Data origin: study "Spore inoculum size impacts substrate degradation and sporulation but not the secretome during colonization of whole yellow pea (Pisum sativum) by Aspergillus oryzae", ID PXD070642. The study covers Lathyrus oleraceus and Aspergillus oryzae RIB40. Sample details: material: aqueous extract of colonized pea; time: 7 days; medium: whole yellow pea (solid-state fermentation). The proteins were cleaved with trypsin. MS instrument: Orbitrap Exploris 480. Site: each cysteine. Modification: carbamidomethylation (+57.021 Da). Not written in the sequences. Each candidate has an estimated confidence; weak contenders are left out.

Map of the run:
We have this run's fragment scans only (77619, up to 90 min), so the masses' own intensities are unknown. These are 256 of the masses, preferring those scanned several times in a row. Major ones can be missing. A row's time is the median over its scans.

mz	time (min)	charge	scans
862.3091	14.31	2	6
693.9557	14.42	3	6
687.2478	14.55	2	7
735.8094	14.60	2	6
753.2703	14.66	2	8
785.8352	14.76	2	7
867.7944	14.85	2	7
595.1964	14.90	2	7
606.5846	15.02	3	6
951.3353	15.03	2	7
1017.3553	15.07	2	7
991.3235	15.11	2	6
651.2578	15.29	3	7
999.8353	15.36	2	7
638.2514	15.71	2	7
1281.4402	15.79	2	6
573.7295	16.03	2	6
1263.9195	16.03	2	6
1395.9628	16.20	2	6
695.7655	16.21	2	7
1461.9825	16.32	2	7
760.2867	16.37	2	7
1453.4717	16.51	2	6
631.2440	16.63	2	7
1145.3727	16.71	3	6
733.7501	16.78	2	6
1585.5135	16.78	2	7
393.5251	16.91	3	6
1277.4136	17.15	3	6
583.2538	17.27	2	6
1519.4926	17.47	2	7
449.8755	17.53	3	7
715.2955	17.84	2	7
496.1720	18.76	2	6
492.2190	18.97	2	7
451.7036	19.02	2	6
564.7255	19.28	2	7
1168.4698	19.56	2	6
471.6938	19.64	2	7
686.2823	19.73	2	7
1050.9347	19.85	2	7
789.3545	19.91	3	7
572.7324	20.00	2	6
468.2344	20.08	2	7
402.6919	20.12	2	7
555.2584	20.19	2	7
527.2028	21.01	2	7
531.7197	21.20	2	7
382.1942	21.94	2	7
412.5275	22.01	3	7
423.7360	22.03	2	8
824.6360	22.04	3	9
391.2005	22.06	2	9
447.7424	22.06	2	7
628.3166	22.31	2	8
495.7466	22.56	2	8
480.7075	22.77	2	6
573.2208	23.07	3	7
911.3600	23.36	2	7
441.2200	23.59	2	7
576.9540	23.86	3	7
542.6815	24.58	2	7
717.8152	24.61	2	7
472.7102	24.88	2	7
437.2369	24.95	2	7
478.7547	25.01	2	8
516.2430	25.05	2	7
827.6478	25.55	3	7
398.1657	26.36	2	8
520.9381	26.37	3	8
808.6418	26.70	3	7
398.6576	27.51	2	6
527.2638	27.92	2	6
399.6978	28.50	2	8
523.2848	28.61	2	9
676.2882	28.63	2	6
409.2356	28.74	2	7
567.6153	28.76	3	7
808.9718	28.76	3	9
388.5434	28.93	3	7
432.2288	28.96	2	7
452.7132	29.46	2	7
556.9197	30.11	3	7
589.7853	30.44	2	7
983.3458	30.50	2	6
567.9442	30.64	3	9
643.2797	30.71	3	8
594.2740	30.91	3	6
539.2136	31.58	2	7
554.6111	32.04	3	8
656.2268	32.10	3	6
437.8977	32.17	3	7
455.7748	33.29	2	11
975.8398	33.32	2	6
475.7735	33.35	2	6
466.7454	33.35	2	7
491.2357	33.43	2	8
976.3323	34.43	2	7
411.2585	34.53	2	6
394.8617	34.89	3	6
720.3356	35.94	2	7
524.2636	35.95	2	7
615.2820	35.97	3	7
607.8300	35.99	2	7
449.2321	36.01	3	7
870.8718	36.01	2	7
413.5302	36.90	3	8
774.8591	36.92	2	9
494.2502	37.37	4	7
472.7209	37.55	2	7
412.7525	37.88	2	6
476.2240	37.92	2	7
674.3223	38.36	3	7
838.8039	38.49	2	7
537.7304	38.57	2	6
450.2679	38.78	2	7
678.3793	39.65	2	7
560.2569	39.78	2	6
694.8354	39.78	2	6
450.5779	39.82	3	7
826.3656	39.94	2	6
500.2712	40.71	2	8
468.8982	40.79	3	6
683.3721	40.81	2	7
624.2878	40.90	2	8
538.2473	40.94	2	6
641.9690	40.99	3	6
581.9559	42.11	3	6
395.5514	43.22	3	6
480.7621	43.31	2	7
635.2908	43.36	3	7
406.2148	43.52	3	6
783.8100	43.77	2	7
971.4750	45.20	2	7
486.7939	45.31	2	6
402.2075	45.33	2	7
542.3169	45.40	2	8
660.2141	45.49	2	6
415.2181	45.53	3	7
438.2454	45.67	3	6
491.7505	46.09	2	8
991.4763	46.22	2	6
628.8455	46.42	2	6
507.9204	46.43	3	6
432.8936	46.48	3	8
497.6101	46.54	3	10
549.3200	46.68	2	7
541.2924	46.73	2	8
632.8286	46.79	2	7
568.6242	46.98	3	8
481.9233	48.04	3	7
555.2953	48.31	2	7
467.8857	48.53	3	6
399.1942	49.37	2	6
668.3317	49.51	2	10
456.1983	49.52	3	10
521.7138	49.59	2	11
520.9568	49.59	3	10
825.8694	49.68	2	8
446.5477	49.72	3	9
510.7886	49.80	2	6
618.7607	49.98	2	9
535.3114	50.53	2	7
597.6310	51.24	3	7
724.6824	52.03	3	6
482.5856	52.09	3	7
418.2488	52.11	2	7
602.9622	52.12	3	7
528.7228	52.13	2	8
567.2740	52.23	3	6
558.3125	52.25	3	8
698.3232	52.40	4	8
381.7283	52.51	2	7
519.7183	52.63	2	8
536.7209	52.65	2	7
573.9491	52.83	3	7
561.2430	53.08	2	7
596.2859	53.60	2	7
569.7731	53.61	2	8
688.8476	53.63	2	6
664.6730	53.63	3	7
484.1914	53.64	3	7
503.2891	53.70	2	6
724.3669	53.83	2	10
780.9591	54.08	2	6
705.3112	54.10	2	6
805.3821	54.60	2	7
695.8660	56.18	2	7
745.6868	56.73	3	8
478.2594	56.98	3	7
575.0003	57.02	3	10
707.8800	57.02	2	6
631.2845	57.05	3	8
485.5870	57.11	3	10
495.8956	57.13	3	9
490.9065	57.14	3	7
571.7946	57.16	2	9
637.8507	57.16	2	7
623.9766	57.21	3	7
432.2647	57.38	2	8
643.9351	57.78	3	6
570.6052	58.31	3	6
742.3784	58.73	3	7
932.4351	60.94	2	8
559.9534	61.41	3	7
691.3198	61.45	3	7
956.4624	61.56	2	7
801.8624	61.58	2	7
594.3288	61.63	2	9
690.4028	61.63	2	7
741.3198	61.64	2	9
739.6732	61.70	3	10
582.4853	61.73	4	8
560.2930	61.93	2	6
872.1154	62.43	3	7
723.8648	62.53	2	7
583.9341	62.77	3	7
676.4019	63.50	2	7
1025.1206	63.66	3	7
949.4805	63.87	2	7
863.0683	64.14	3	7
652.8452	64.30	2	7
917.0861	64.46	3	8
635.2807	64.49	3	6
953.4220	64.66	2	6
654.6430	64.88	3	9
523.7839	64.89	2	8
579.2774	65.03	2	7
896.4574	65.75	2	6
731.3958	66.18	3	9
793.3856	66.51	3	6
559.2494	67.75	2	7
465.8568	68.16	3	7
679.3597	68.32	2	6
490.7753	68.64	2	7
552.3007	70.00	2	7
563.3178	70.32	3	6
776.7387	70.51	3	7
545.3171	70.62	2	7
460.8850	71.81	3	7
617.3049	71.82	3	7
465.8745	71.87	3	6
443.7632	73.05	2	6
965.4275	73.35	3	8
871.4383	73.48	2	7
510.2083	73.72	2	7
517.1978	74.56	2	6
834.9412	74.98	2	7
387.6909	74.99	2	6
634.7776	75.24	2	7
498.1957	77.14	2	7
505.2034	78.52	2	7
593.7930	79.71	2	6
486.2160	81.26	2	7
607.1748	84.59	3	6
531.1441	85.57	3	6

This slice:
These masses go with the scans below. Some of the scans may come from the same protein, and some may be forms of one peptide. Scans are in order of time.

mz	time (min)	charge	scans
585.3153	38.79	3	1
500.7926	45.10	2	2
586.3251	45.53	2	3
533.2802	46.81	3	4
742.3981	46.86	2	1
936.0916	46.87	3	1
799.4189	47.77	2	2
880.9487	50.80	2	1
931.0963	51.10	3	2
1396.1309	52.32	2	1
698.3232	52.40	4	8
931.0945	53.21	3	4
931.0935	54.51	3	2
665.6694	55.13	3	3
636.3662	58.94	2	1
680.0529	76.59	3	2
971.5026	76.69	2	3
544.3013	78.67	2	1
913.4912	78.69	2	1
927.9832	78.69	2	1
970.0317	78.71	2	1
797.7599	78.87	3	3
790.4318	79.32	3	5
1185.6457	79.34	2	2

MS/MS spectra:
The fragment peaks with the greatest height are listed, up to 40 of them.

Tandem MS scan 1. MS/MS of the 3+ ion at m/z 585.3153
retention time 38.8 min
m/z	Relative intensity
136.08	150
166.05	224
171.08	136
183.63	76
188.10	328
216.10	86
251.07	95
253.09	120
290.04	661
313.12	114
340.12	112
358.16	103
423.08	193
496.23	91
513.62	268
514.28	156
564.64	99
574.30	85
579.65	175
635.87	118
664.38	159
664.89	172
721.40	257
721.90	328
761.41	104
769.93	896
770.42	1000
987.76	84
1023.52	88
Peptide call: NTPNGNQLQITEIRR
Confidence in the match: 90%
Runners-up: none found
Source protein: SspA (sspA, C5H8J4)
Ions assigned: 635.87 [y10++], 664.38 [y11++], 721.40 [y12++], 769.93 [y13++], 513.62 [y13+++], 216.10 [b2], 761.41 [y13-NH3++], 188.10 [a2], 579.65 [precursor-NH3+++], 721.90 [y12++ M+1], 770.42 [y13++ M+1]

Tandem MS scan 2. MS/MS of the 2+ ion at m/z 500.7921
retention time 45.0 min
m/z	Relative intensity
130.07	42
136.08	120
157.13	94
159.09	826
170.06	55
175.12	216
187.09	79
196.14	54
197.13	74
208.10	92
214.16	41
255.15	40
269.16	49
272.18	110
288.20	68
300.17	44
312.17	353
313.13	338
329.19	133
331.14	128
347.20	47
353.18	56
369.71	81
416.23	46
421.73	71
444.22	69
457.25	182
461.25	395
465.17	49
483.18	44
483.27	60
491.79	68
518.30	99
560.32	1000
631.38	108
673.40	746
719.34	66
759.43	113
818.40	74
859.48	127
Peptide call: QLQITEIR
Confidence in the match: 85%
Runners-up: none found
Source protein: SspA (sspA, C5H8J4)
Ions assigned: 175.12 [y1], 288.20 [y2], 518.30 [y4], 631.38 [y5], 759.43 [y6], 353.18 [b3-NH3], 214.16 [a2], 491.79 [precursor-H2O++]

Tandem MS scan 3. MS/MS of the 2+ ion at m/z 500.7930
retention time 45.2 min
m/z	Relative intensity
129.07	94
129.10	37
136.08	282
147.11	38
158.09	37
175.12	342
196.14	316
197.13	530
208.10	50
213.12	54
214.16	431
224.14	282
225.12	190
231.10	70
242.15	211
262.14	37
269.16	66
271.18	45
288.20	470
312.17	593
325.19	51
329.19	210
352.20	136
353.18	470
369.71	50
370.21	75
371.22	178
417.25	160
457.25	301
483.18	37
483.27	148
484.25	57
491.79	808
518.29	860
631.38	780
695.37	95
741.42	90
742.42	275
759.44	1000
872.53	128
The same precursor as scan 2 and at about the same time. The peaks in common include that scan's y1, y2, y4, y5 and y6.
Peptide call: QLQITEIR
Confidence in the match: 99%
Runners-up: none found
Source protein: SspA (sspA, C5H8J4)
Ions assigned: 175.12 [y1], 288.20 [y2], 417.25 [y3], 518.29 [y4], 631.38 [y5], 759.44 [y6], 872.53 [y7], 242.15 [b2], 370.21 [b3], 158.09 [y1-NH3], 271.18 [y2-NH3], 741.42 [y6-H2O], 742.42 [y6-NH3], 371.22 [y6-H2O++], 224.14 [b2-H2O], 225.12 [b2-NH3], 352.20 [b3-H2O], 353.18 [b3-NH3], 695.37 [b6-H2O], 214.16 [a2], 491.79 [precursor-H2O++], 231.10 [int(TE)]

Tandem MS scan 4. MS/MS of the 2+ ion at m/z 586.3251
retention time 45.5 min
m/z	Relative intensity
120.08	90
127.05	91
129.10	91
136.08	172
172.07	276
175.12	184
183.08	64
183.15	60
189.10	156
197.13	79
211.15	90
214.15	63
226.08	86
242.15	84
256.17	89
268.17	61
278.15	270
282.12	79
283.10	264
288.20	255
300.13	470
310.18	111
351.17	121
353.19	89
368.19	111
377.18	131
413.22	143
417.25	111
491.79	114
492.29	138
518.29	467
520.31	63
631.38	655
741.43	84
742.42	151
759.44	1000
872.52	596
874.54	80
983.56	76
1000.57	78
Relative to scan 3, the neutral mass is about 171.06 Da heavier. Shared peaks include scan 3's y1, y2, y3, y4, y5, y6 and y7. Moved by the same mass: that scan's b2 to 413.22 (b4 here).
Peptide call: GNQLQITEIR
Confidence in the match: 99%
Runners-up: none found
Source protein: SspA (sspA, C5H8J4)
Ions assigned: 175.12 [y1], 288.20 [y2], 417.25 [y3], 518.29 [y4], 631.38 [y5], 759.44 [y6], 872.52 [y7], 1000.57 [y8], 172.07 [b2], 300.13 [b3], 413.22 [b4], 741.43 [y6-H2O], 742.42 [y6-NH3], 983.56 [y8-NH3], 491.79 [y8-H2O++], 282.12 [b3-H2O], 283.10 [b3-NH3], 214.15 [int(QL-CO)], 242.15 [int(QL)], 492.29 [y8-H2O++ M+1]

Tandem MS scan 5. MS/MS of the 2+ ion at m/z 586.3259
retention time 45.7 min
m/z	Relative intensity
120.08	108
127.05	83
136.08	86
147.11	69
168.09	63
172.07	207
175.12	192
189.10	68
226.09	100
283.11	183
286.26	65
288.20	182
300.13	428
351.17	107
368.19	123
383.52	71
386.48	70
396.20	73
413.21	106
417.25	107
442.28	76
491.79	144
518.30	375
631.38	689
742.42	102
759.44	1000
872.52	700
The same precursor as scan 4 and at about the same time. Recurring here: that scan's b4, y1, y2, y3, y4, y5, y6 and y7.
Peptide call: GNQLQITEIR
Confidence in the match: 99%
Runners-up: none found
Source protein: SspA (sspA, C5H8J4)
Ions assigned: 175.12 [y1], 288.20 [y2], 417.25 [y3], 518.30 [y4], 631.38 [y5], 759.44 [y6], 872.52 [y7], 172.07 [b2], 300.13 [b3], 413.21 [b4], 742.42 [y6-NH3], 491.79 [y8-H2O++], 283.11 [b3-NH3]

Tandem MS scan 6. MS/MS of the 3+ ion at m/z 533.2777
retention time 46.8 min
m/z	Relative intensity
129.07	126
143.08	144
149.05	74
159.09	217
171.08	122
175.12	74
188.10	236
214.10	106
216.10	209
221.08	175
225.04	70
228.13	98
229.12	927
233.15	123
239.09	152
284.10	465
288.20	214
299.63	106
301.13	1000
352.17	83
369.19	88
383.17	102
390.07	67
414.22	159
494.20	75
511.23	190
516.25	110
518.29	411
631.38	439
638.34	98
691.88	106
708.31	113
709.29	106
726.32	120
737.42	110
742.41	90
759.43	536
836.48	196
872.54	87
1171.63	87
Relative to scan 5, this peptide measures about 426.17 Da heavier. Recurring here: that scan's y1, y2, y4, y5, y6 and y7. Shifted by that mass: that scan's b3 to 726.32 (b7 here).
Peptide call: NTPNGNQLQITEIR
Confidence in the match: 99%
Runners-up: none found
Source protein: SspA (sspA, C5H8J4)
Ions assigned: 175.12 [y1], 288.20 [y2], 518.29 [y4], 631.38 [y5], 759.43 [y6], 872.54 [y7], 1171.63 [y10], 691.88 [y12++], 216.10 [b2], 726.32 [b7], 742.41 [y6-NH3], 708.31 [b7-H2O], 709.29 [b7-NH3], 188.10 [a2], 383.17 [int(PNGN)], 511.23 [int(PNGNQ)]

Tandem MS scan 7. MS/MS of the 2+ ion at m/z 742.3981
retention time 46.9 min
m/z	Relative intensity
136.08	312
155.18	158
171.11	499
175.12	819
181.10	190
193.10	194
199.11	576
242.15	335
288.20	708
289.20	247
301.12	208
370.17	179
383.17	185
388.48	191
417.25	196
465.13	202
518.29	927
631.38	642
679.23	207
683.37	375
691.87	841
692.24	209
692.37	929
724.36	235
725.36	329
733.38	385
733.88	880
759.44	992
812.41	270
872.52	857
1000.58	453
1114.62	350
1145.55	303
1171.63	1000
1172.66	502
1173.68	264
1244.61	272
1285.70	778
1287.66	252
Relative to scan 6, this peptide measures about 114.03 Da lighter. Shared peaks include scan 6's y1, y2, y4, y5, y6, y7, y10 and y12++.
Peptide call: TPNGNQLQITEIR
Confidence in the match: 99%
Runners-up: none found
Source protein: SspA (sspA, C5H8J4)
Ions assigned: 175.12 [y1], 288.20 [y2], 417.25 [y3], 518.29 [y4], 631.38 [y5], 759.44 [y6], 872.52 [y7], 1000.58 [y8], 1114.62 [y9], 1171.63 [y10], 1285.70 [y11], 691.87 [y12++], 199.11 [b2], 370.17 [b4], 725.36 [b7], 683.37 [y12-NH3++], 181.10 [b2-H2O], 171.11 [a2], 733.38 [precursor-H2O++], 733.88 [precursor-NH3++], 242.15 [int(QL)], 383.17 [int(PNGN)], 692.37 [y12++ M+1]

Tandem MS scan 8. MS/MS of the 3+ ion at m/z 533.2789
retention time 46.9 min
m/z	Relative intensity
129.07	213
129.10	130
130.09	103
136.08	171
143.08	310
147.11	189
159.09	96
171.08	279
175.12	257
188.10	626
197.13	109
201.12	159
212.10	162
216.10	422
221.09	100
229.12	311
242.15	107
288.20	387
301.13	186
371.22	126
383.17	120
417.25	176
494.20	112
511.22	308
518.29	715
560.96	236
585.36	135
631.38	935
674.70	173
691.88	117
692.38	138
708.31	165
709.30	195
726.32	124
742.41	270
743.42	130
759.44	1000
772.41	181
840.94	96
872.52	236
The same precursor as scan 6 and at about the same time. Recurring here: that scan's b7, y1, y2, y4, y5, y6, y7 and y12++.
Peptide call: NTPNGNQLQITEIR
Confidence in the match: 99%
Runners-up: none found
Source protein: SspA (sspA, C5H8J4)
Ions assigned: 175.12 [y1], 288.20 [y2], 417.25 [y3], 518.29 [y4], 631.38 [y5], 759.44 [y6], 872.52 [y7], 691.88 [y12++], 742.41 [y13++], 216.10 [b2], 726.32 [b7], 371.22 [y6-H2O++], 708.31 [b7-H2O], 709.30 [b7-NH3], 188.10 [a2], 212.10 [int(PN)], 242.15 [int(QL)], 383.17 [int(PNGN)], 511.22 [int(PNGNQ)], 692.38 [y12++ M+1]

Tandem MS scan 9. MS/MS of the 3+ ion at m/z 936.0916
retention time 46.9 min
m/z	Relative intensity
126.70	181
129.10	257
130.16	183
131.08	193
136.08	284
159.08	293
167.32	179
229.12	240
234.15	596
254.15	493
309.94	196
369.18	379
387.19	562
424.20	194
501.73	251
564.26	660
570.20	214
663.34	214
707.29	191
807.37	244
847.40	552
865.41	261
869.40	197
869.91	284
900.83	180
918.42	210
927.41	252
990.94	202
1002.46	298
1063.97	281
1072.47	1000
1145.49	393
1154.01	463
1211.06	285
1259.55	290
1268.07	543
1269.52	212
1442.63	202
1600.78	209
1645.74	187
Peptide call: GTIDLYYQDHQENINHW[Oxidation]VSQDSK
Confidence in the match: 70%
Runners-up: none found
Source protein: SspA (sspA, C5H8J4), if the peptide is right
Ions assigned: 234.15 [y2], 564.26 [y5], 865.41 [y7], 1002.46 [y8], 501.73 [y8++], 869.40 [y14++], 990.94 [y16++], 1154.01 [y18++], 1268.07 [y20++], 159.08 [b2], 387.19 [b4], 663.34 [b6], 1072.47 [b17++], 129.10 [y1-H2O], 847.40 [y7-H2O], 424.20 [y7-H2O++], 918.42 [y15-NH3++], 1145.49 [y18-NH3++], 1259.55 [y20-NH3++], 254.15 [b3-H2O], 369.18 [b4-H2O], 1063.97 [b17-NH3++], 131.08 [a2], 229.12 [int(ID)], 136.08 [immonium Y]

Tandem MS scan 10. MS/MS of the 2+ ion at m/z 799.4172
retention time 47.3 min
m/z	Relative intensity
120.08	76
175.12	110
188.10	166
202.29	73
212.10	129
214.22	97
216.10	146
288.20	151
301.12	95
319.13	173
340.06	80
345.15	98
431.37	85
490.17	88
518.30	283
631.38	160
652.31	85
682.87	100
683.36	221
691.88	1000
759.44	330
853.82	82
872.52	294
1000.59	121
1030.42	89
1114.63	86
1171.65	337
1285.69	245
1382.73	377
The same neutral mass as scan 8, at another charge and at about the same time. Recurring here: that scan's b2, y1, y2, y4, y5, y6, y7 and y12++.
Peptide call: NTPNGNQLQITEIR
Confidence in the match: 99%
Runners-up: none found
Source protein: SspA (sspA, C5H8J4)
Ions assigned: 175.12 [y1], 288.20 [y2], 518.30 [y4], 631.38 [y5], 759.44 [y6], 872.52 [y7], 1000.59 [y8], 1114.63 [y9], 1171.65 [y10], 1285.69 [y11], 1382.73 [y12], 691.88 [y12++], 216.10 [b2], 682.87 [y12-H2O++], 683.36 [y12-NH3++], 188.10 [a2], 212.10 [int(PN)]

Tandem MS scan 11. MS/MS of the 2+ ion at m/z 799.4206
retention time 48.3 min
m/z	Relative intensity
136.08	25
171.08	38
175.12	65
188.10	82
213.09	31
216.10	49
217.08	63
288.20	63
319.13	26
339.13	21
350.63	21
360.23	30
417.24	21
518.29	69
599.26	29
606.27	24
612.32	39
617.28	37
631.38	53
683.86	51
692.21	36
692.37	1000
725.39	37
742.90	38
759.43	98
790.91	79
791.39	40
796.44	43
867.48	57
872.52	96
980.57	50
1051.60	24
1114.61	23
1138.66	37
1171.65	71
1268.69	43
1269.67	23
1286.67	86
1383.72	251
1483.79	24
Same precursor as scan 10. Recurring here: scan 10's b2, y1, y2, y4, y5, y6, y7 and y10.
Peptide call: NTPNGNQLQITEIR
Confidence in the match: 99%
Runners-up: none found
Source protein: SspA (sspA, C5H8J4)
Ions assigned: 175.12 [y1], 288.20 [y2], 417.24 [y3], 518.29 [y4], 631.38 [y5], 759.43 [y6], 872.52 [y7], 1114.61 [y9], 1171.65 [y10], 1483.79 [y13], 216.10 [b2], 188.10 [a2], 790.91 [precursor-NH3++]

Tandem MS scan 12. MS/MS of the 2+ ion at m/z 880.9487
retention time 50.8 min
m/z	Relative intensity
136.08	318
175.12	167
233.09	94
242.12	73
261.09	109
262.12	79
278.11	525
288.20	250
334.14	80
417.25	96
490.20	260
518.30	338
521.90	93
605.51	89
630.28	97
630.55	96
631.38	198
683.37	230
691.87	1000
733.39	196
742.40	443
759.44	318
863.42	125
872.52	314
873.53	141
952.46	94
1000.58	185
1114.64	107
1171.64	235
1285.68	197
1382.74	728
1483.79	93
Against scan 11, the neutral mass is about 163.06 Da heavier. The peaks in common include scan 11's y2, y3, y4, y5, y6, y7, y10 and y13.
Peptide call: YNTPNGNQLQITEIR
Confidence in the match: 99%
Runners-up: none found
Source protein: SspA (sspA, C5H8J4)
Ions assigned: 175.12 [y1], 288.20 [y2], 417.25 [y3], 518.30 [y4], 631.38 [y5], 759.44 [y6], 872.52 [y7], 1000.58 [y8], 1114.64 [y9], 1171.64 [y10], 1285.68 [y11], 1382.74 [y12], 691.87 [y12++], 1483.79 [y13], 742.40 [y13++], 278.11 [b2], 683.37 [y12-NH3++], 733.39 [y13-H2O++], 261.09 [b2-NH3], 136.08 [immonium Y]

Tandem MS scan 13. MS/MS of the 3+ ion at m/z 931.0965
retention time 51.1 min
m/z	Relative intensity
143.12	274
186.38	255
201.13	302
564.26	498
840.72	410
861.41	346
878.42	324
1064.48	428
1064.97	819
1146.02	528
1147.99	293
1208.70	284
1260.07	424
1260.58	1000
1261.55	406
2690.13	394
Peptide call: GTIDLYYQDHQENINHWVSQDSK at M+1
Confidence in the match: 60%
Runners-up: none found
Source protein: SspA (sspA, C5H8J4), if the peptide is right
Ions assigned: 564.26 [y5], 861.41 [y14++], 1146.02 [y18++], 1260.07 [y20++], 1064.48 [b17++], 1260.58 [y20++ M+1]

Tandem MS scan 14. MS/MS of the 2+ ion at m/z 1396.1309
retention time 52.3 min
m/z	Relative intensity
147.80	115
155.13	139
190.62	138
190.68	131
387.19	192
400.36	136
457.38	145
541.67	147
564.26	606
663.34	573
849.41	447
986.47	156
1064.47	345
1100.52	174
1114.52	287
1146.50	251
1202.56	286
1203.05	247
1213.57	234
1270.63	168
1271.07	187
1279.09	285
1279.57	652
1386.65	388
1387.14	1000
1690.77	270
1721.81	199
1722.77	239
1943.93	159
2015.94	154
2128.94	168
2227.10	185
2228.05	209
Peptide call: GTIDLYYQDHQEN[Deamidated]INHWVSQDSK
Confidence in the match: 30%
Runners-up: GTIDLYYQ[Deamidated]DHQENINHWVSQDSK (confidence 25%); GTIDLYYQDHQ[Deamidated]ENINHWVSQDSK (confidence 20%); GTIDLYYQDHQENIN[Deamidated]HWVSQDSK (confidence 20%)
The peaks do not settle the modification site.
Source protein: SspA (sspA, C5H8J4)
Ions assigned (top candidate): 564.26 [y5], 849.41 [y7], 986.47 [y8], 1100.52 [y9], 1213.57 [y10], 1722.77 [y14], 1146.50 [y18++], 1203.05 [y19++], 387.19 [b4], 663.34 [b6], 2128.94 [b17], 1114.52 [b18++], 1279.57 [b21++], 1271.07 [b21-NH3++], 1387.14 [precursor-H2O++]

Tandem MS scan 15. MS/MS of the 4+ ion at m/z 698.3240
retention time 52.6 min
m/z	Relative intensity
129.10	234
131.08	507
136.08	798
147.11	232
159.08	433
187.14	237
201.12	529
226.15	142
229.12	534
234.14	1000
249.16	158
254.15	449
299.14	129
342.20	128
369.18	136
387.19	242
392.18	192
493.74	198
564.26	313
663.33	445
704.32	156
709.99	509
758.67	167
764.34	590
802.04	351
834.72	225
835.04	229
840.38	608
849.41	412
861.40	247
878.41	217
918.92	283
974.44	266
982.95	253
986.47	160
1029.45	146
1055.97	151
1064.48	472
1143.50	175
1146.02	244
Peptide call: GTIDLYYQDHQENINHWVSQDSK
Confidence in the match: 99%
Runners-up: none found
Source protein: SspA (sspA, C5H8J4)
Ions assigned: 147.11 [y1], 234.14 [y2], 564.26 [y5], 849.41 [y7], 986.47 [y8], 493.74 [y8++], 861.40 [y14++], 918.92 [y15++], 982.95 [y16++], 1146.02 [y18++], 764.34 [y18+++], 802.04 [y19+++], 840.38 [y20+++], 159.08 [b2], 387.19 [b4], 663.33 [b6], 1064.48 [b17++], 709.99 [b17+++], 129.10 [y1-H2O], 974.44 [y16-NH3++], 254.15 [b3-H2O], 369.18 [b4-H2O], 1055.97 [b17-NH3++], 131.08 [a2], 201.12 [int(ID-CO)], 229.12 [int(ID)], 342.20 [int(IDL)], 392.18 [int(DLY)], 136.08 [immonium Y]

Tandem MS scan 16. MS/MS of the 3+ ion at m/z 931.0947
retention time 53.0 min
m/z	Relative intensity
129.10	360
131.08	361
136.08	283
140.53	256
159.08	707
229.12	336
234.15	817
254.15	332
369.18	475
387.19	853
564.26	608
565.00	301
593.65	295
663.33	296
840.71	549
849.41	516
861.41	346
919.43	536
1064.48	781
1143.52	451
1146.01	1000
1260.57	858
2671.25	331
Peptide call: GTIDLYYQDHQENINHWVSQDSK at M+1
Confidence in the match: 90%
Runners-up: none found
Source protein: SspA (sspA, C5H8J4)
Ions assigned: 234.15 [y2], 564.26 [y5], 849.41 [y7], 861.41 [y14++], 1146.01 [y18++], 159.08 [b2], 387.19 [b4], 663.33 [b6], 1064.48 [b17++], 129.10 [y1-H2O], 254.15 [b3-H2O], 369.18 [b4-H2O], 131.08 [a2], 229.12 [int(ID)], 136.08 [immonium Y]

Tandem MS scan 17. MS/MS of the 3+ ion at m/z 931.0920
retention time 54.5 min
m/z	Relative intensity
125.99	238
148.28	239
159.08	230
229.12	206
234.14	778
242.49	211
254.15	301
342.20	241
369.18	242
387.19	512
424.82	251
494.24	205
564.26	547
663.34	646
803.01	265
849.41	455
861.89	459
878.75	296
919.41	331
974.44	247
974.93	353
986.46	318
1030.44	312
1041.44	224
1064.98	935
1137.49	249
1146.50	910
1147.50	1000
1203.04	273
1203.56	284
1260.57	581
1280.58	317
Peptide call: GTIDLYYQDHQEN[Deamidated]INHWVSQDSK
Confidence in the match: 45%
Runners-up: GTIDLYYQDHQENIN[Deamidated]HWVSQDSK (confidence 40%); GTIDLYYQDHQ[Deamidated]ENINHWVSQDSK (confidence 15%)
The peaks do not settle the modification site.
Source protein: SspA (sspA, C5H8J4)
Ions assigned (top candidate): 234.14 [y2], 564.26 [y5], 849.41 [y7], 986.46 [y8], 861.89 [y14++], 919.41 [y15++], 1146.50 [y18++], 1203.04 [y19++], 1260.57 [y20++], 159.08 [b2], 387.19 [b4], 663.34 [b6], 1064.98 [b17++], 974.44 [y16-H2O++], 974.93 [y16-NH3++], 1137.49 [y18-H2O++], 254.15 [b3-H2O], 369.18 [b4-H2O], 342.20 [int(IDL)]

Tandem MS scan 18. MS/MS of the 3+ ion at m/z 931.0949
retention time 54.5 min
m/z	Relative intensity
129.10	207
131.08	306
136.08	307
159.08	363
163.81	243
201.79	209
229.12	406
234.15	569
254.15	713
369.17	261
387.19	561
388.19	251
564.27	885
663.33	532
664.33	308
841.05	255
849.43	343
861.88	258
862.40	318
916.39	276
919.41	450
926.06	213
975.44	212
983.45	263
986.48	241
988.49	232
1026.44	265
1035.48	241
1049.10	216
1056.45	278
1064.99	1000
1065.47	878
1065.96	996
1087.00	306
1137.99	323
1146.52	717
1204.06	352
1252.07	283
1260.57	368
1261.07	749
Peptide call: GTIDLYYQDHQ[Deamidated]ENINHWVSQDSK
Confidence in the match: 40%
Runners-up: GTIDLYYQDHQENIN[Deamidated]HWVSQDSK (confidence 20%); GTIDLYYQDHQEN[Deamidated]INHWVSQDSK (confidence 20%); GTIDLYYQ[Deamidated]DHQENINHWVSQDSK (confidence 15%)
The peaks do not settle the modification site.
Source protein: SspA (sspA, C5H8J4)
Ions assigned (top candidate): 234.15 [y2], 564.27 [y5], 849.43 [y7], 986.48 [y8], 664.33 [y11++], 919.41 [y15++], 983.45 [y16++], 1146.52 [y18++], 1260.57 [y20++], 159.08 [b2], 387.19 [b4], 663.33 [b6], 1064.99 [b17++], 129.10 [y1-H2O], 1137.99 [y18-NH3++], 1252.07 [y20-NH3++], 254.15 [b3-H2O], 369.17 [b4-H2O], 1056.45 [b17-NH3++], 131.08 [a2], 229.12 [int(ID)], 136.08 [immonium Y], 1261.07 [y20++ M+1]

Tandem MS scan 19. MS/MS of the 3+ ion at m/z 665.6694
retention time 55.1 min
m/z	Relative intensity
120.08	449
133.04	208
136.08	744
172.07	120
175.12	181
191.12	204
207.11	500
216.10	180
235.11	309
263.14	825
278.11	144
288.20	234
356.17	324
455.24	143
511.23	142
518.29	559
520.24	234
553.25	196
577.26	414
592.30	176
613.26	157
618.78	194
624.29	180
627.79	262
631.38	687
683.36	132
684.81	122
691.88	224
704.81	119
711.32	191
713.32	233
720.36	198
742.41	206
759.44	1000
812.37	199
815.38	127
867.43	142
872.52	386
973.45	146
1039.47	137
Compared with scan 12, the neutral mass is about 234.10 Da heavier. Shared peaks include that scan's y1, y2, y4, y5, y6, y7 and y12++.
Peptide call: AYYNTPNGNQLQITEIR
Confidence in the match: 99%
Runners-up: none found
Source protein: SspA (sspA, C5H8J4)
Ions assigned: 175.12 [y1], 288.20 [y2], 518.29 [y4], 631.38 [y5], 759.44 [y6], 872.52 [y7], 691.88 [y12++], 235.11 [b2], 613.26 [b5], 742.41 [y6-NH3], 683.36 [y12-NH3++], 207.11 [a2], 172.07 [int(NG)], 216.10 [int(NT)], 278.11 [int(YN)], 511.23 [int(PNGNQ)], 136.08 [immonium Y]

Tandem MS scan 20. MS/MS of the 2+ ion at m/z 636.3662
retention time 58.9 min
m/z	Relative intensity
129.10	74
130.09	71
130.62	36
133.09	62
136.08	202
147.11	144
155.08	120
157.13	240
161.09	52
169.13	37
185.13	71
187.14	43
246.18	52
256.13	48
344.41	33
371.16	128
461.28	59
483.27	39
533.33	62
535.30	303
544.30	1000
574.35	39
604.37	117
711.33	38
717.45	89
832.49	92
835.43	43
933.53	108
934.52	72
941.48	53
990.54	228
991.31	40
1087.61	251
Peptide call: ALPGTDLASSIVK
Confidence in the match: 99%
Runners-up: none found
Source protein: SspA (sspA, C5H8J4)
Ions assigned: 147.11 [y1], 246.18 [y2], 533.33 [y5], 604.37 [y6], 717.45 [y7], 832.49 [y8], 933.53 [y9], 990.54 [y10], 1087.61 [y11], 544.30 [y11++], 185.13 [b2], 129.10 [y1-H2O], 130.09 [y1-NH3], 535.30 [y11-H2O++], 157.13 [a2], 155.08 [int(PG)], 256.13 [int(PGT)], 371.16 [int(PGTD)]

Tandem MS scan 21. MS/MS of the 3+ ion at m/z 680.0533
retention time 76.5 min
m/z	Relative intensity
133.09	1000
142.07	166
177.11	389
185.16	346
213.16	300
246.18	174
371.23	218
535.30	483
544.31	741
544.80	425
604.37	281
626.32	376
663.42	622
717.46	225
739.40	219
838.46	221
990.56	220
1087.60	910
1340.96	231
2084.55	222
Compared with scan 20, this peptide measures about 766.42 Da heavier. The peaks in common include scan 20's y2, y6, y7, y10, y11 and y11++.
Peptide call: VLPENTLALPGTDLASSIVK
Confidence in the match: 90%
Runners-up: none found
Source protein: SspA (sspA, C5H8J4)
Ions assigned: 246.18 [y2], 604.37 [y6], 717.46 [y7], 990.56 [y10], 1087.60 [y11], 544.31 [y11++], 213.16 [b2], 838.46 [b8], 535.30 [y11-H2O++], 185.16 [a2], 626.32 [int(PENTLA)]

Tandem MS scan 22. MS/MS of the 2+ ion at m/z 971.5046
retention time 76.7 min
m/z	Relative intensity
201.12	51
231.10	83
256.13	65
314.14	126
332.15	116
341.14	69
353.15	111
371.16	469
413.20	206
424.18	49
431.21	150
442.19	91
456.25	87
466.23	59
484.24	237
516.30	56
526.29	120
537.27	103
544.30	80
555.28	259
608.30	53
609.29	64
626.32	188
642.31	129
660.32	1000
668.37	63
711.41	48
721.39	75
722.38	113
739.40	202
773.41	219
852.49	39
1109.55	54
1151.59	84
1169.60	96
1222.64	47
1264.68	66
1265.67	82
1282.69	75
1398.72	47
Peptide call: TETVLPENTLALPGTDLAS
Confidence in the match: 90%
Runners-up: none found
Source protein: SspA (sspA, C5H8J4)
Ions assigned: 660.32 [y7], 773.41 [y8], 1398.72 [y14], 231.10 [b2], 332.15 [b3], 431.21 [b4], 544.30 [b5], 1169.60 [b11], 1282.69 [b12], 642.31 [y7-H2O], 314.14 [b3-H2O], 413.20 [b4-H2O], 526.29 [b5-H2O], 1151.59 [b11-H2O], 1264.68 [b12-H2O], 1265.67 [b12-NH3], 516.30 [a5], 201.12 [int(TV)], 256.13 [int(PGT)], 341.14 [int(PEN)], 371.16 [int(PGTD)], 442.19 [int(PENT)], 484.24 [int(PGTDL)], 555.28 [int(PENTL)], 626.32 [int(PENTLA)]

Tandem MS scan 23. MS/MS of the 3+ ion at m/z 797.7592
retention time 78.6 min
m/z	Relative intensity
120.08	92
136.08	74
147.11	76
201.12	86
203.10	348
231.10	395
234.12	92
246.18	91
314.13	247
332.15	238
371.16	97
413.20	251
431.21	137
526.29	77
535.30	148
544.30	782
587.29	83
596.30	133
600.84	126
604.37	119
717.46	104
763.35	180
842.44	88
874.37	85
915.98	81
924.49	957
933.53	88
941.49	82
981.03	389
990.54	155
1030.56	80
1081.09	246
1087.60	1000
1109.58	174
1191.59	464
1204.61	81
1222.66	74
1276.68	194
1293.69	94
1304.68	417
Against scan 21, the neutral mass is about 353.12 Da heavier. Shared peaks include that scan's y2, y6, y7, y10 and y11. Moved by the same mass: that scan's b8 to 1191.59 (b11 here).
Peptide call: TETVLPENTLALPGTDLASSIVK, carrying a sodium ion in place of a proton (+21.982 Da) at an undetermined site
Confidence in the match: 90%
Runners-up: none found
Source protein: SspA (sspA, C5H8J4)
Ions assigned: 147.11 [y1], 246.18 [y2], 604.37 [y6], 717.46 [y7], 933.53 [y9], 990.54 [y10], 1087.60 [y11], 600.84 [y12++], 924.49 [y18++], 981.03 [y19++], 1030.56 [y20++], 1081.09 [y21++], 231.10 [b2], 332.15 [b3], 431.21 [b4], 544.30 [b5], 1191.59 [b11], 1304.68 [b12], 535.30 [y11-H2O++], 915.98 [y18-NH3++], 314.13 [b3-H2O], 413.20 [b4-H2O], 526.29 [b5-H2O], 203.10 [a2], 1276.68 [a12], 201.12 [int(TV)], 371.16 [int(PGTD)]

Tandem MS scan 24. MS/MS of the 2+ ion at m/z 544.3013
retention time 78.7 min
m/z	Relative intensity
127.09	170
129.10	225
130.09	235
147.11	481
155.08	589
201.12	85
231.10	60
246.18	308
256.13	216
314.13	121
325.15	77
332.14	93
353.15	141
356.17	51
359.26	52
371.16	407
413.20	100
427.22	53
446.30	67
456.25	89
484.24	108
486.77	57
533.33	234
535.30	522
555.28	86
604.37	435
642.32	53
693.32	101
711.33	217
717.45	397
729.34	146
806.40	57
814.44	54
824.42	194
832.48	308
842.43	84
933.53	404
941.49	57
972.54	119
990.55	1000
Compared with scan 20, this peptide measures about 184.13 Da lighter. Recurring here: scan 20's y1, y2, y5, y6, y7, y8, y9 and y10.
Peptide call: PGTDLASSIVK
Confidence in the match: 99%
Runners-up: none found
Source protein: SspA (sspA, C5H8J4)
Ions assigned: 147.11 [y1], 246.18 [y2], 359.26 [y3], 446.30 [y4], 533.33 [y5], 604.37 [y6], 717.45 [y7], 832.48 [y8], 933.53 [y9], 990.55 [y10], 155.08 [b2], 256.13 [b3], 371.16 [b4], 484.24 [b5], 555.28 [b6], 729.34 [b8], 842.43 [b9], 941.49 [b10], 129.10 [y1-H2O], 130.09 [y1-NH3], 972.54 [y10-H2O], 486.77 [y10-H2O++], 353.15 [b4-H2O], 711.33 [b8-H2O], 824.42 [b9-H2O], 127.09 [a2], 535.30 [precursor-H2O++], 201.12 [int(SI)]

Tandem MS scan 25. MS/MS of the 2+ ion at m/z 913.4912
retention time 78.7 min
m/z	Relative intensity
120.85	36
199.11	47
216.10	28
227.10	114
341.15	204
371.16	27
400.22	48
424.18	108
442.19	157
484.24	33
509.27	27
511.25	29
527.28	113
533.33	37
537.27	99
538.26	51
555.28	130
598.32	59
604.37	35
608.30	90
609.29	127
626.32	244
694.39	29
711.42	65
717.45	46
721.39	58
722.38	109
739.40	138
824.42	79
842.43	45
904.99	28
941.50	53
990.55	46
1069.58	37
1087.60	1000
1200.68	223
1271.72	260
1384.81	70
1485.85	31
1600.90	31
Compared with scan 21, the neutral mass is about 212.17 Da lighter. The peaks in common include that scan's y6, y7, y10 and y11.
Peptide call: PENTLALPGTDLASSIVK
Confidence in the match: 90%
Runners-up: none found
Source protein: SspA (sspA, C5H8J4)
Ions assigned: 533.33 [y5], 604.37 [y6], 717.45 [y7], 990.55 [y10], 1087.60 [y11], 1200.68 [y12], 1271.72 [y13], 1384.81 [y14], 1485.85 [y15], 227.10 [b2], 341.15 [b3], 442.19 [b4], 555.28 [b5], 626.32 [b6], 739.40 [b7], 1069.58 [y11-H2O], 424.18 [b4-H2O], 537.27 [b5-H2O], 608.30 [b6-H2O], 609.29 [b6-NH3], 721.39 [b7-H2O], 722.38 [b7-NH3], 199.11 [a2], 527.28 [a5], 598.32 [a6], 904.99 [precursor-NH3++], 216.10 [int(NT)], 371.16 [int(PGTD)], 400.22 [int(NTLA)], 484.24 [int(PGTDL)]

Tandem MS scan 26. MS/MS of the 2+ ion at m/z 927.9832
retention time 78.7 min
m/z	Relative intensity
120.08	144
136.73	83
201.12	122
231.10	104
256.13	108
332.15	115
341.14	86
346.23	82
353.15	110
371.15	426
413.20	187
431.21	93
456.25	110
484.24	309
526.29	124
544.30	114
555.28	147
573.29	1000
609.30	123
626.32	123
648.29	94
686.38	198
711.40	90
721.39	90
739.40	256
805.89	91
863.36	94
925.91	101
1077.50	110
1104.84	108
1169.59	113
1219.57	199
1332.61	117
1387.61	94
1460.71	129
Relative to scan 22, this peptide measures about 87.04 Da lighter. Recurring here: that scan's b2, b3, b4, b5 and b11. Moved by the same mass: that scan's y7 to 573.29 (y6 here).
Peptide call: TETVLPENTLALPGTDLA
Confidence in the match: 90%
Runners-up: none found
Source protein: SspA (sspA, C5H8J4)
Ions assigned: 573.29 [y6], 686.38 [y7], 231.10 [b2], 332.15 [b3], 431.21 [b4], 544.30 [b5], 1169.59 [b11], 555.28 [y6-H2O], 739.40 [y8-H2O], 413.20 [b4-H2O], 526.29 [b5-H2O], 201.12 [int(TV)], 256.13 [int(PGT)], 341.14 [int(PEN)], 371.15 [int(PGTD)], 484.24 [int(PGTDL)], 626.32 [int(PENTLA)]

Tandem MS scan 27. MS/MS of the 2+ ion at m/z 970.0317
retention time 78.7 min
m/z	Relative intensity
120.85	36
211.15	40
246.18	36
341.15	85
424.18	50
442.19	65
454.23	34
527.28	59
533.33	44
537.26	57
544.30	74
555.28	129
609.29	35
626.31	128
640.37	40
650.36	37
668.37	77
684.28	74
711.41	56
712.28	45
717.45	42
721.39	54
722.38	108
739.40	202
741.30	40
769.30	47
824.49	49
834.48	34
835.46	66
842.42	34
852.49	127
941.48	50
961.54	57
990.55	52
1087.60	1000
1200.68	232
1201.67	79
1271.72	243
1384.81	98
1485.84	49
Against scan 21, this peptide measures about 99.09 Da lighter. The peaks in common include that scan's y2, y7, y10, y11 and y11++.
Peptide call: LPENTLALPGTDLASSIVK
Confidence in the match: 90%
Runners-up: none found
Source protein: SspA (sspA, C5H8J4)
Ions assigned: 246.18 [y2], 533.33 [y5], 717.45 [y7], 990.55 [y10], 1087.60 [y11], 544.30 [y11++], 1200.68 [y12], 1271.72 [y13], 1384.81 [y14], 1485.84 [y15], 211.15 [b2], 454.23 [b4], 555.28 [b5], 668.37 [b6], 739.40 [b7], 852.49 [b8], 537.26 [b5-H2O], 650.36 [b6-H2O], 721.39 [b7-H2O], 722.38 [b7-NH3], 834.48 [b8-H2O], 835.46 [b8-NH3], 527.28 [a5], 640.37 [a6], 824.49 [a8], 961.54 [precursor-NH3++], 341.15 [int(PEN)], 442.19 [int(PENT)], 626.31 [int(PENTLA)]

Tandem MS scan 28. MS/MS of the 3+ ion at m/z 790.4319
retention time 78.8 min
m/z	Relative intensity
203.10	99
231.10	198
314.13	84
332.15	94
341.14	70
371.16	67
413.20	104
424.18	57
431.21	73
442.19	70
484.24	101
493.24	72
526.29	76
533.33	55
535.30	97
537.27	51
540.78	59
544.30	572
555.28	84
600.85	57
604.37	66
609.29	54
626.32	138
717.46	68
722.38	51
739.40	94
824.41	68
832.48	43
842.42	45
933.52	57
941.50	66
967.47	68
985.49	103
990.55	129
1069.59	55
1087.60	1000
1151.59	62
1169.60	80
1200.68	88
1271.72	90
Against scan 23, this peptide measures about 21.98 Da lighter. Recurring here: scan 23's b4, b5, y6, y7, y9, y10, y11 and y12++. Shifted by that mass: scan 23's b11 to 1169.60.
Peptide call: TETVLPENTLALPGTDLASSIVK
Confidence in the match: 99%
Runners-up: none found
Source protein: SspA (sspA, C5H8J4)
Ions assigned: 533.33 [y5], 604.37 [y6], 717.46 [y7], 832.48 [y8], 933.52 [y9], 990.55 [y10], 1087.60 [y11], 1200.68 [y12], 600.85 [y12++], 1271.72 [y13], 231.10 [b2], 332.15 [b3], 431.21 [b4], 544.30 [b5], 985.49 [b9], 1169.60 [b11], 1069.59 [y11-H2O], 535.30 [y11-H2O++], 314.13 [b3-H2O], 413.20 [b4-H2O], 526.29 [b5-H2O], 967.47 [b9-H2O], 1151.59 [b11-H2O], 203.10 [a2], 341.14 [int(PEN)], 371.16 [int(PGTD)], 442.19 [int(PENT)], 484.24 [int(PGTDL)], 555.28 [int(PENTL)], 626.32 [int(PENTLA)]

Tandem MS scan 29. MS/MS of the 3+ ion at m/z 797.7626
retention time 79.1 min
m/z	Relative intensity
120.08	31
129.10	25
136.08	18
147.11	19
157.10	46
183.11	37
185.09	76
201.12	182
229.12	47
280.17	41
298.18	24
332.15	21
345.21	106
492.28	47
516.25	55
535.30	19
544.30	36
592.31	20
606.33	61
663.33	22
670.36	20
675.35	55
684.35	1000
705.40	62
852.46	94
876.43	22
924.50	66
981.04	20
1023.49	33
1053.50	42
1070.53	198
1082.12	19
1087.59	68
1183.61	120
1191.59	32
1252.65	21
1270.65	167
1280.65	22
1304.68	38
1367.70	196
Peptide call: TETVLPENTLALPGTDLASSIVK and a sodium ion in place of a proton (+21.982 Da), position not fixed by the fragments
Confidence in the match: 40%
Runners-up: none found
Source protein: SspA (sspA, C5H8J4), if the peptide is right
Ions assigned: 147.11 [y1], 1087.59 [y11], 924.50 [y18++], 981.04 [y19++], 332.15 [b3], 544.30 [b5], 1191.59 [b11], 1304.68 [b12], 129.10 [y1-H2O], 535.30 [y11-H2O++]

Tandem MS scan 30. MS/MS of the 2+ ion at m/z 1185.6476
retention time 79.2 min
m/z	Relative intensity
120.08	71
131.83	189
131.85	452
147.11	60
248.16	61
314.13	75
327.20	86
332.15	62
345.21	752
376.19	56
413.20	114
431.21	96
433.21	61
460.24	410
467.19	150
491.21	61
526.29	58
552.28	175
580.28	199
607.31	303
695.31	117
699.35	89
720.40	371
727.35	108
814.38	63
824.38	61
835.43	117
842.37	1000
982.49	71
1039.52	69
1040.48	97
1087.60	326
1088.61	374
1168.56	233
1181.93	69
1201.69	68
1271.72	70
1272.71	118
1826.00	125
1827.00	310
Peptide call: TETVLPENTLALPGTDLASSIVK at M+1
Confidence in the match: 85%
Runners-up: none found
Source protein: SspA (sspA, C5H8J4)
Ions assigned: 147.11 [y1], 1087.60 [y11], 1271.72 [y13], 1826.00 [y18], 332.15 [b3], 431.21 [b4], 314.13 [b3-H2O], 413.20 [b4-H2O], 526.29 [b5-H2O], 1088.61 [y11 M+1], 1827.00 [y18 M+1]

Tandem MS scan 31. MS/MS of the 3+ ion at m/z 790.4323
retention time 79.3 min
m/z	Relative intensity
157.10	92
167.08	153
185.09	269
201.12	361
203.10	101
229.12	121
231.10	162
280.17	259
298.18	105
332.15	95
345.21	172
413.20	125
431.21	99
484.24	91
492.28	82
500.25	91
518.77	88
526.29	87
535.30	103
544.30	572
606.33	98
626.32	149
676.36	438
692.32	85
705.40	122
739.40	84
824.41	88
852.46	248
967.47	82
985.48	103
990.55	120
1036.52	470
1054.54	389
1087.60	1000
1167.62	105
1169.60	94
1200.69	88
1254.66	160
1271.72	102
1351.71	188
The same precursor as scan 28 and at about the same time. Shared peaks include scan 28's b4, b5, b9, b11, y10, y11, y12 and y13.
Peptide call: TETVLPENTLALPGTDLASSIVK
Confidence in the match: 90%
Runners-up: none found
Source protein: SspA (sspA, C5H8J4)
Ions assigned: 990.55 [y10], 1087.60 [y11], 1200.69 [y12], 1271.72 [y13], 231.10 [b2], 332.15 [b3], 431.21 [b4], 544.30 [b5], 985.48 [b9], 1169.60 [b11], 535.30 [y11-H2O++], 413.20 [b4-H2O], 526.29 [b5-H2O], 967.47 [b9-H2O], 203.10 [a2], 484.24 [int(PGTDL)], 626.32 [int(PENTLA)]

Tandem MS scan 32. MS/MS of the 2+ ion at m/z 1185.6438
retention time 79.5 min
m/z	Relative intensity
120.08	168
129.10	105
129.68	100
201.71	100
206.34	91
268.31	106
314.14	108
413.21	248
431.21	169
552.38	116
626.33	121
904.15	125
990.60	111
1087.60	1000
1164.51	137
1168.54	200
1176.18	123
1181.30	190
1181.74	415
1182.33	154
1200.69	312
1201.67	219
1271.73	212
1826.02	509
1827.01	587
Peptide call: TETVLPENTLALPGTDLASSIVK at M+1
Confidence in the match: 60%
Runners-up: none found
Source protein: SspA (sspA, C5H8J4), if the peptide is right
Ions assigned: 1087.60 [y11], 1200.69 [y12], 1271.73 [y13], 1826.02 [y18], 431.21 [b4], 129.10 [y1-H2O], 314.14 [b3-H2O], 413.21 [b4-H2O]

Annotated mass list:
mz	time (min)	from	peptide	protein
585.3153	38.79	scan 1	NTPNGNQLQITEIRR	sspA
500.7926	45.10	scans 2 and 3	QLQITEIR	sspA
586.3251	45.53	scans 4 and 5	GNQLQITEIR	sspA
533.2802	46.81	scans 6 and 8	NTPNGNQLQITEIR	sspA
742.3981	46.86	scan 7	TPNGNQLQITEIR	sspA
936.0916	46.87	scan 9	GTIDLYYQDHQENINHW[Oxidation]VSQDSK (uncertain)	sspA, if the peptide is right
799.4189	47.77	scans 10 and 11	NTPNGNQLQITEIR	sspA
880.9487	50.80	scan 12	YNTPNGNQLQITEIR	sspA
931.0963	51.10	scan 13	GTIDLYYQDHQENINHWVSQDSK at M+1 (uncertain)	sspA, if the peptide is right
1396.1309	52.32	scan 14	GTIDLYYQDHQEN[Deamidated]INHWVSQDSK (site uncertain)	sspA
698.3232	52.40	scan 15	GTIDLYYQDHQENINHWVSQDSK	sspA
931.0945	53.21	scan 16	GTIDLYYQDHQENINHWVSQDSK at M+1	sspA
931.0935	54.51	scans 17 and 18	GTIDLYYQDHQEN[Deamidated]INHWVSQDSK (site uncertain)	sspA
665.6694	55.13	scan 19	AYYNTPNGNQLQITEIR	sspA
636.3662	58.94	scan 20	ALPGTDLASSIVK	sspA
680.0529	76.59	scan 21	VLPENTLALPGTDLASSIVK	sspA
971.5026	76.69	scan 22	TETVLPENTLALPGTDLAS	sspA
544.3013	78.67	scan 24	PGTDLASSIVK	sspA
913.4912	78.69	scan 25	PENTLALPGTDLASSIVK	sspA
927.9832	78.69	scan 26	TETVLPENTLALPGTDLA	sspA
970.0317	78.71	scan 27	LPENTLALPGTDLASSIVK	sspA
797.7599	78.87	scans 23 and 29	TETVLPENTLALPGTDLASSIVK + a sodium ion in place of a proton (+21.982 Da) (site open)	sspA
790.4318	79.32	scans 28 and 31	TETVLPENTLALPGTDLASSIVK	sspA
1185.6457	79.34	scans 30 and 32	TETVLPENTLALPGTDLASSIVK at M+1	sspA

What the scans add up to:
- Scans 1, 2, 3, 4, 5, 6, 7, 8, 10, 11, 12, 14, 15, 16, 17, 18, 19, 20, 21, 22, 23, 24, 25, 26, 27, 28, 30 and 31: 16 peptides of SspA (sspA, C5H8J4). These scans cover residues 134-151 and 159-204 of its 305 residues. Scans 9, 13, 29 and 32 may belong here too.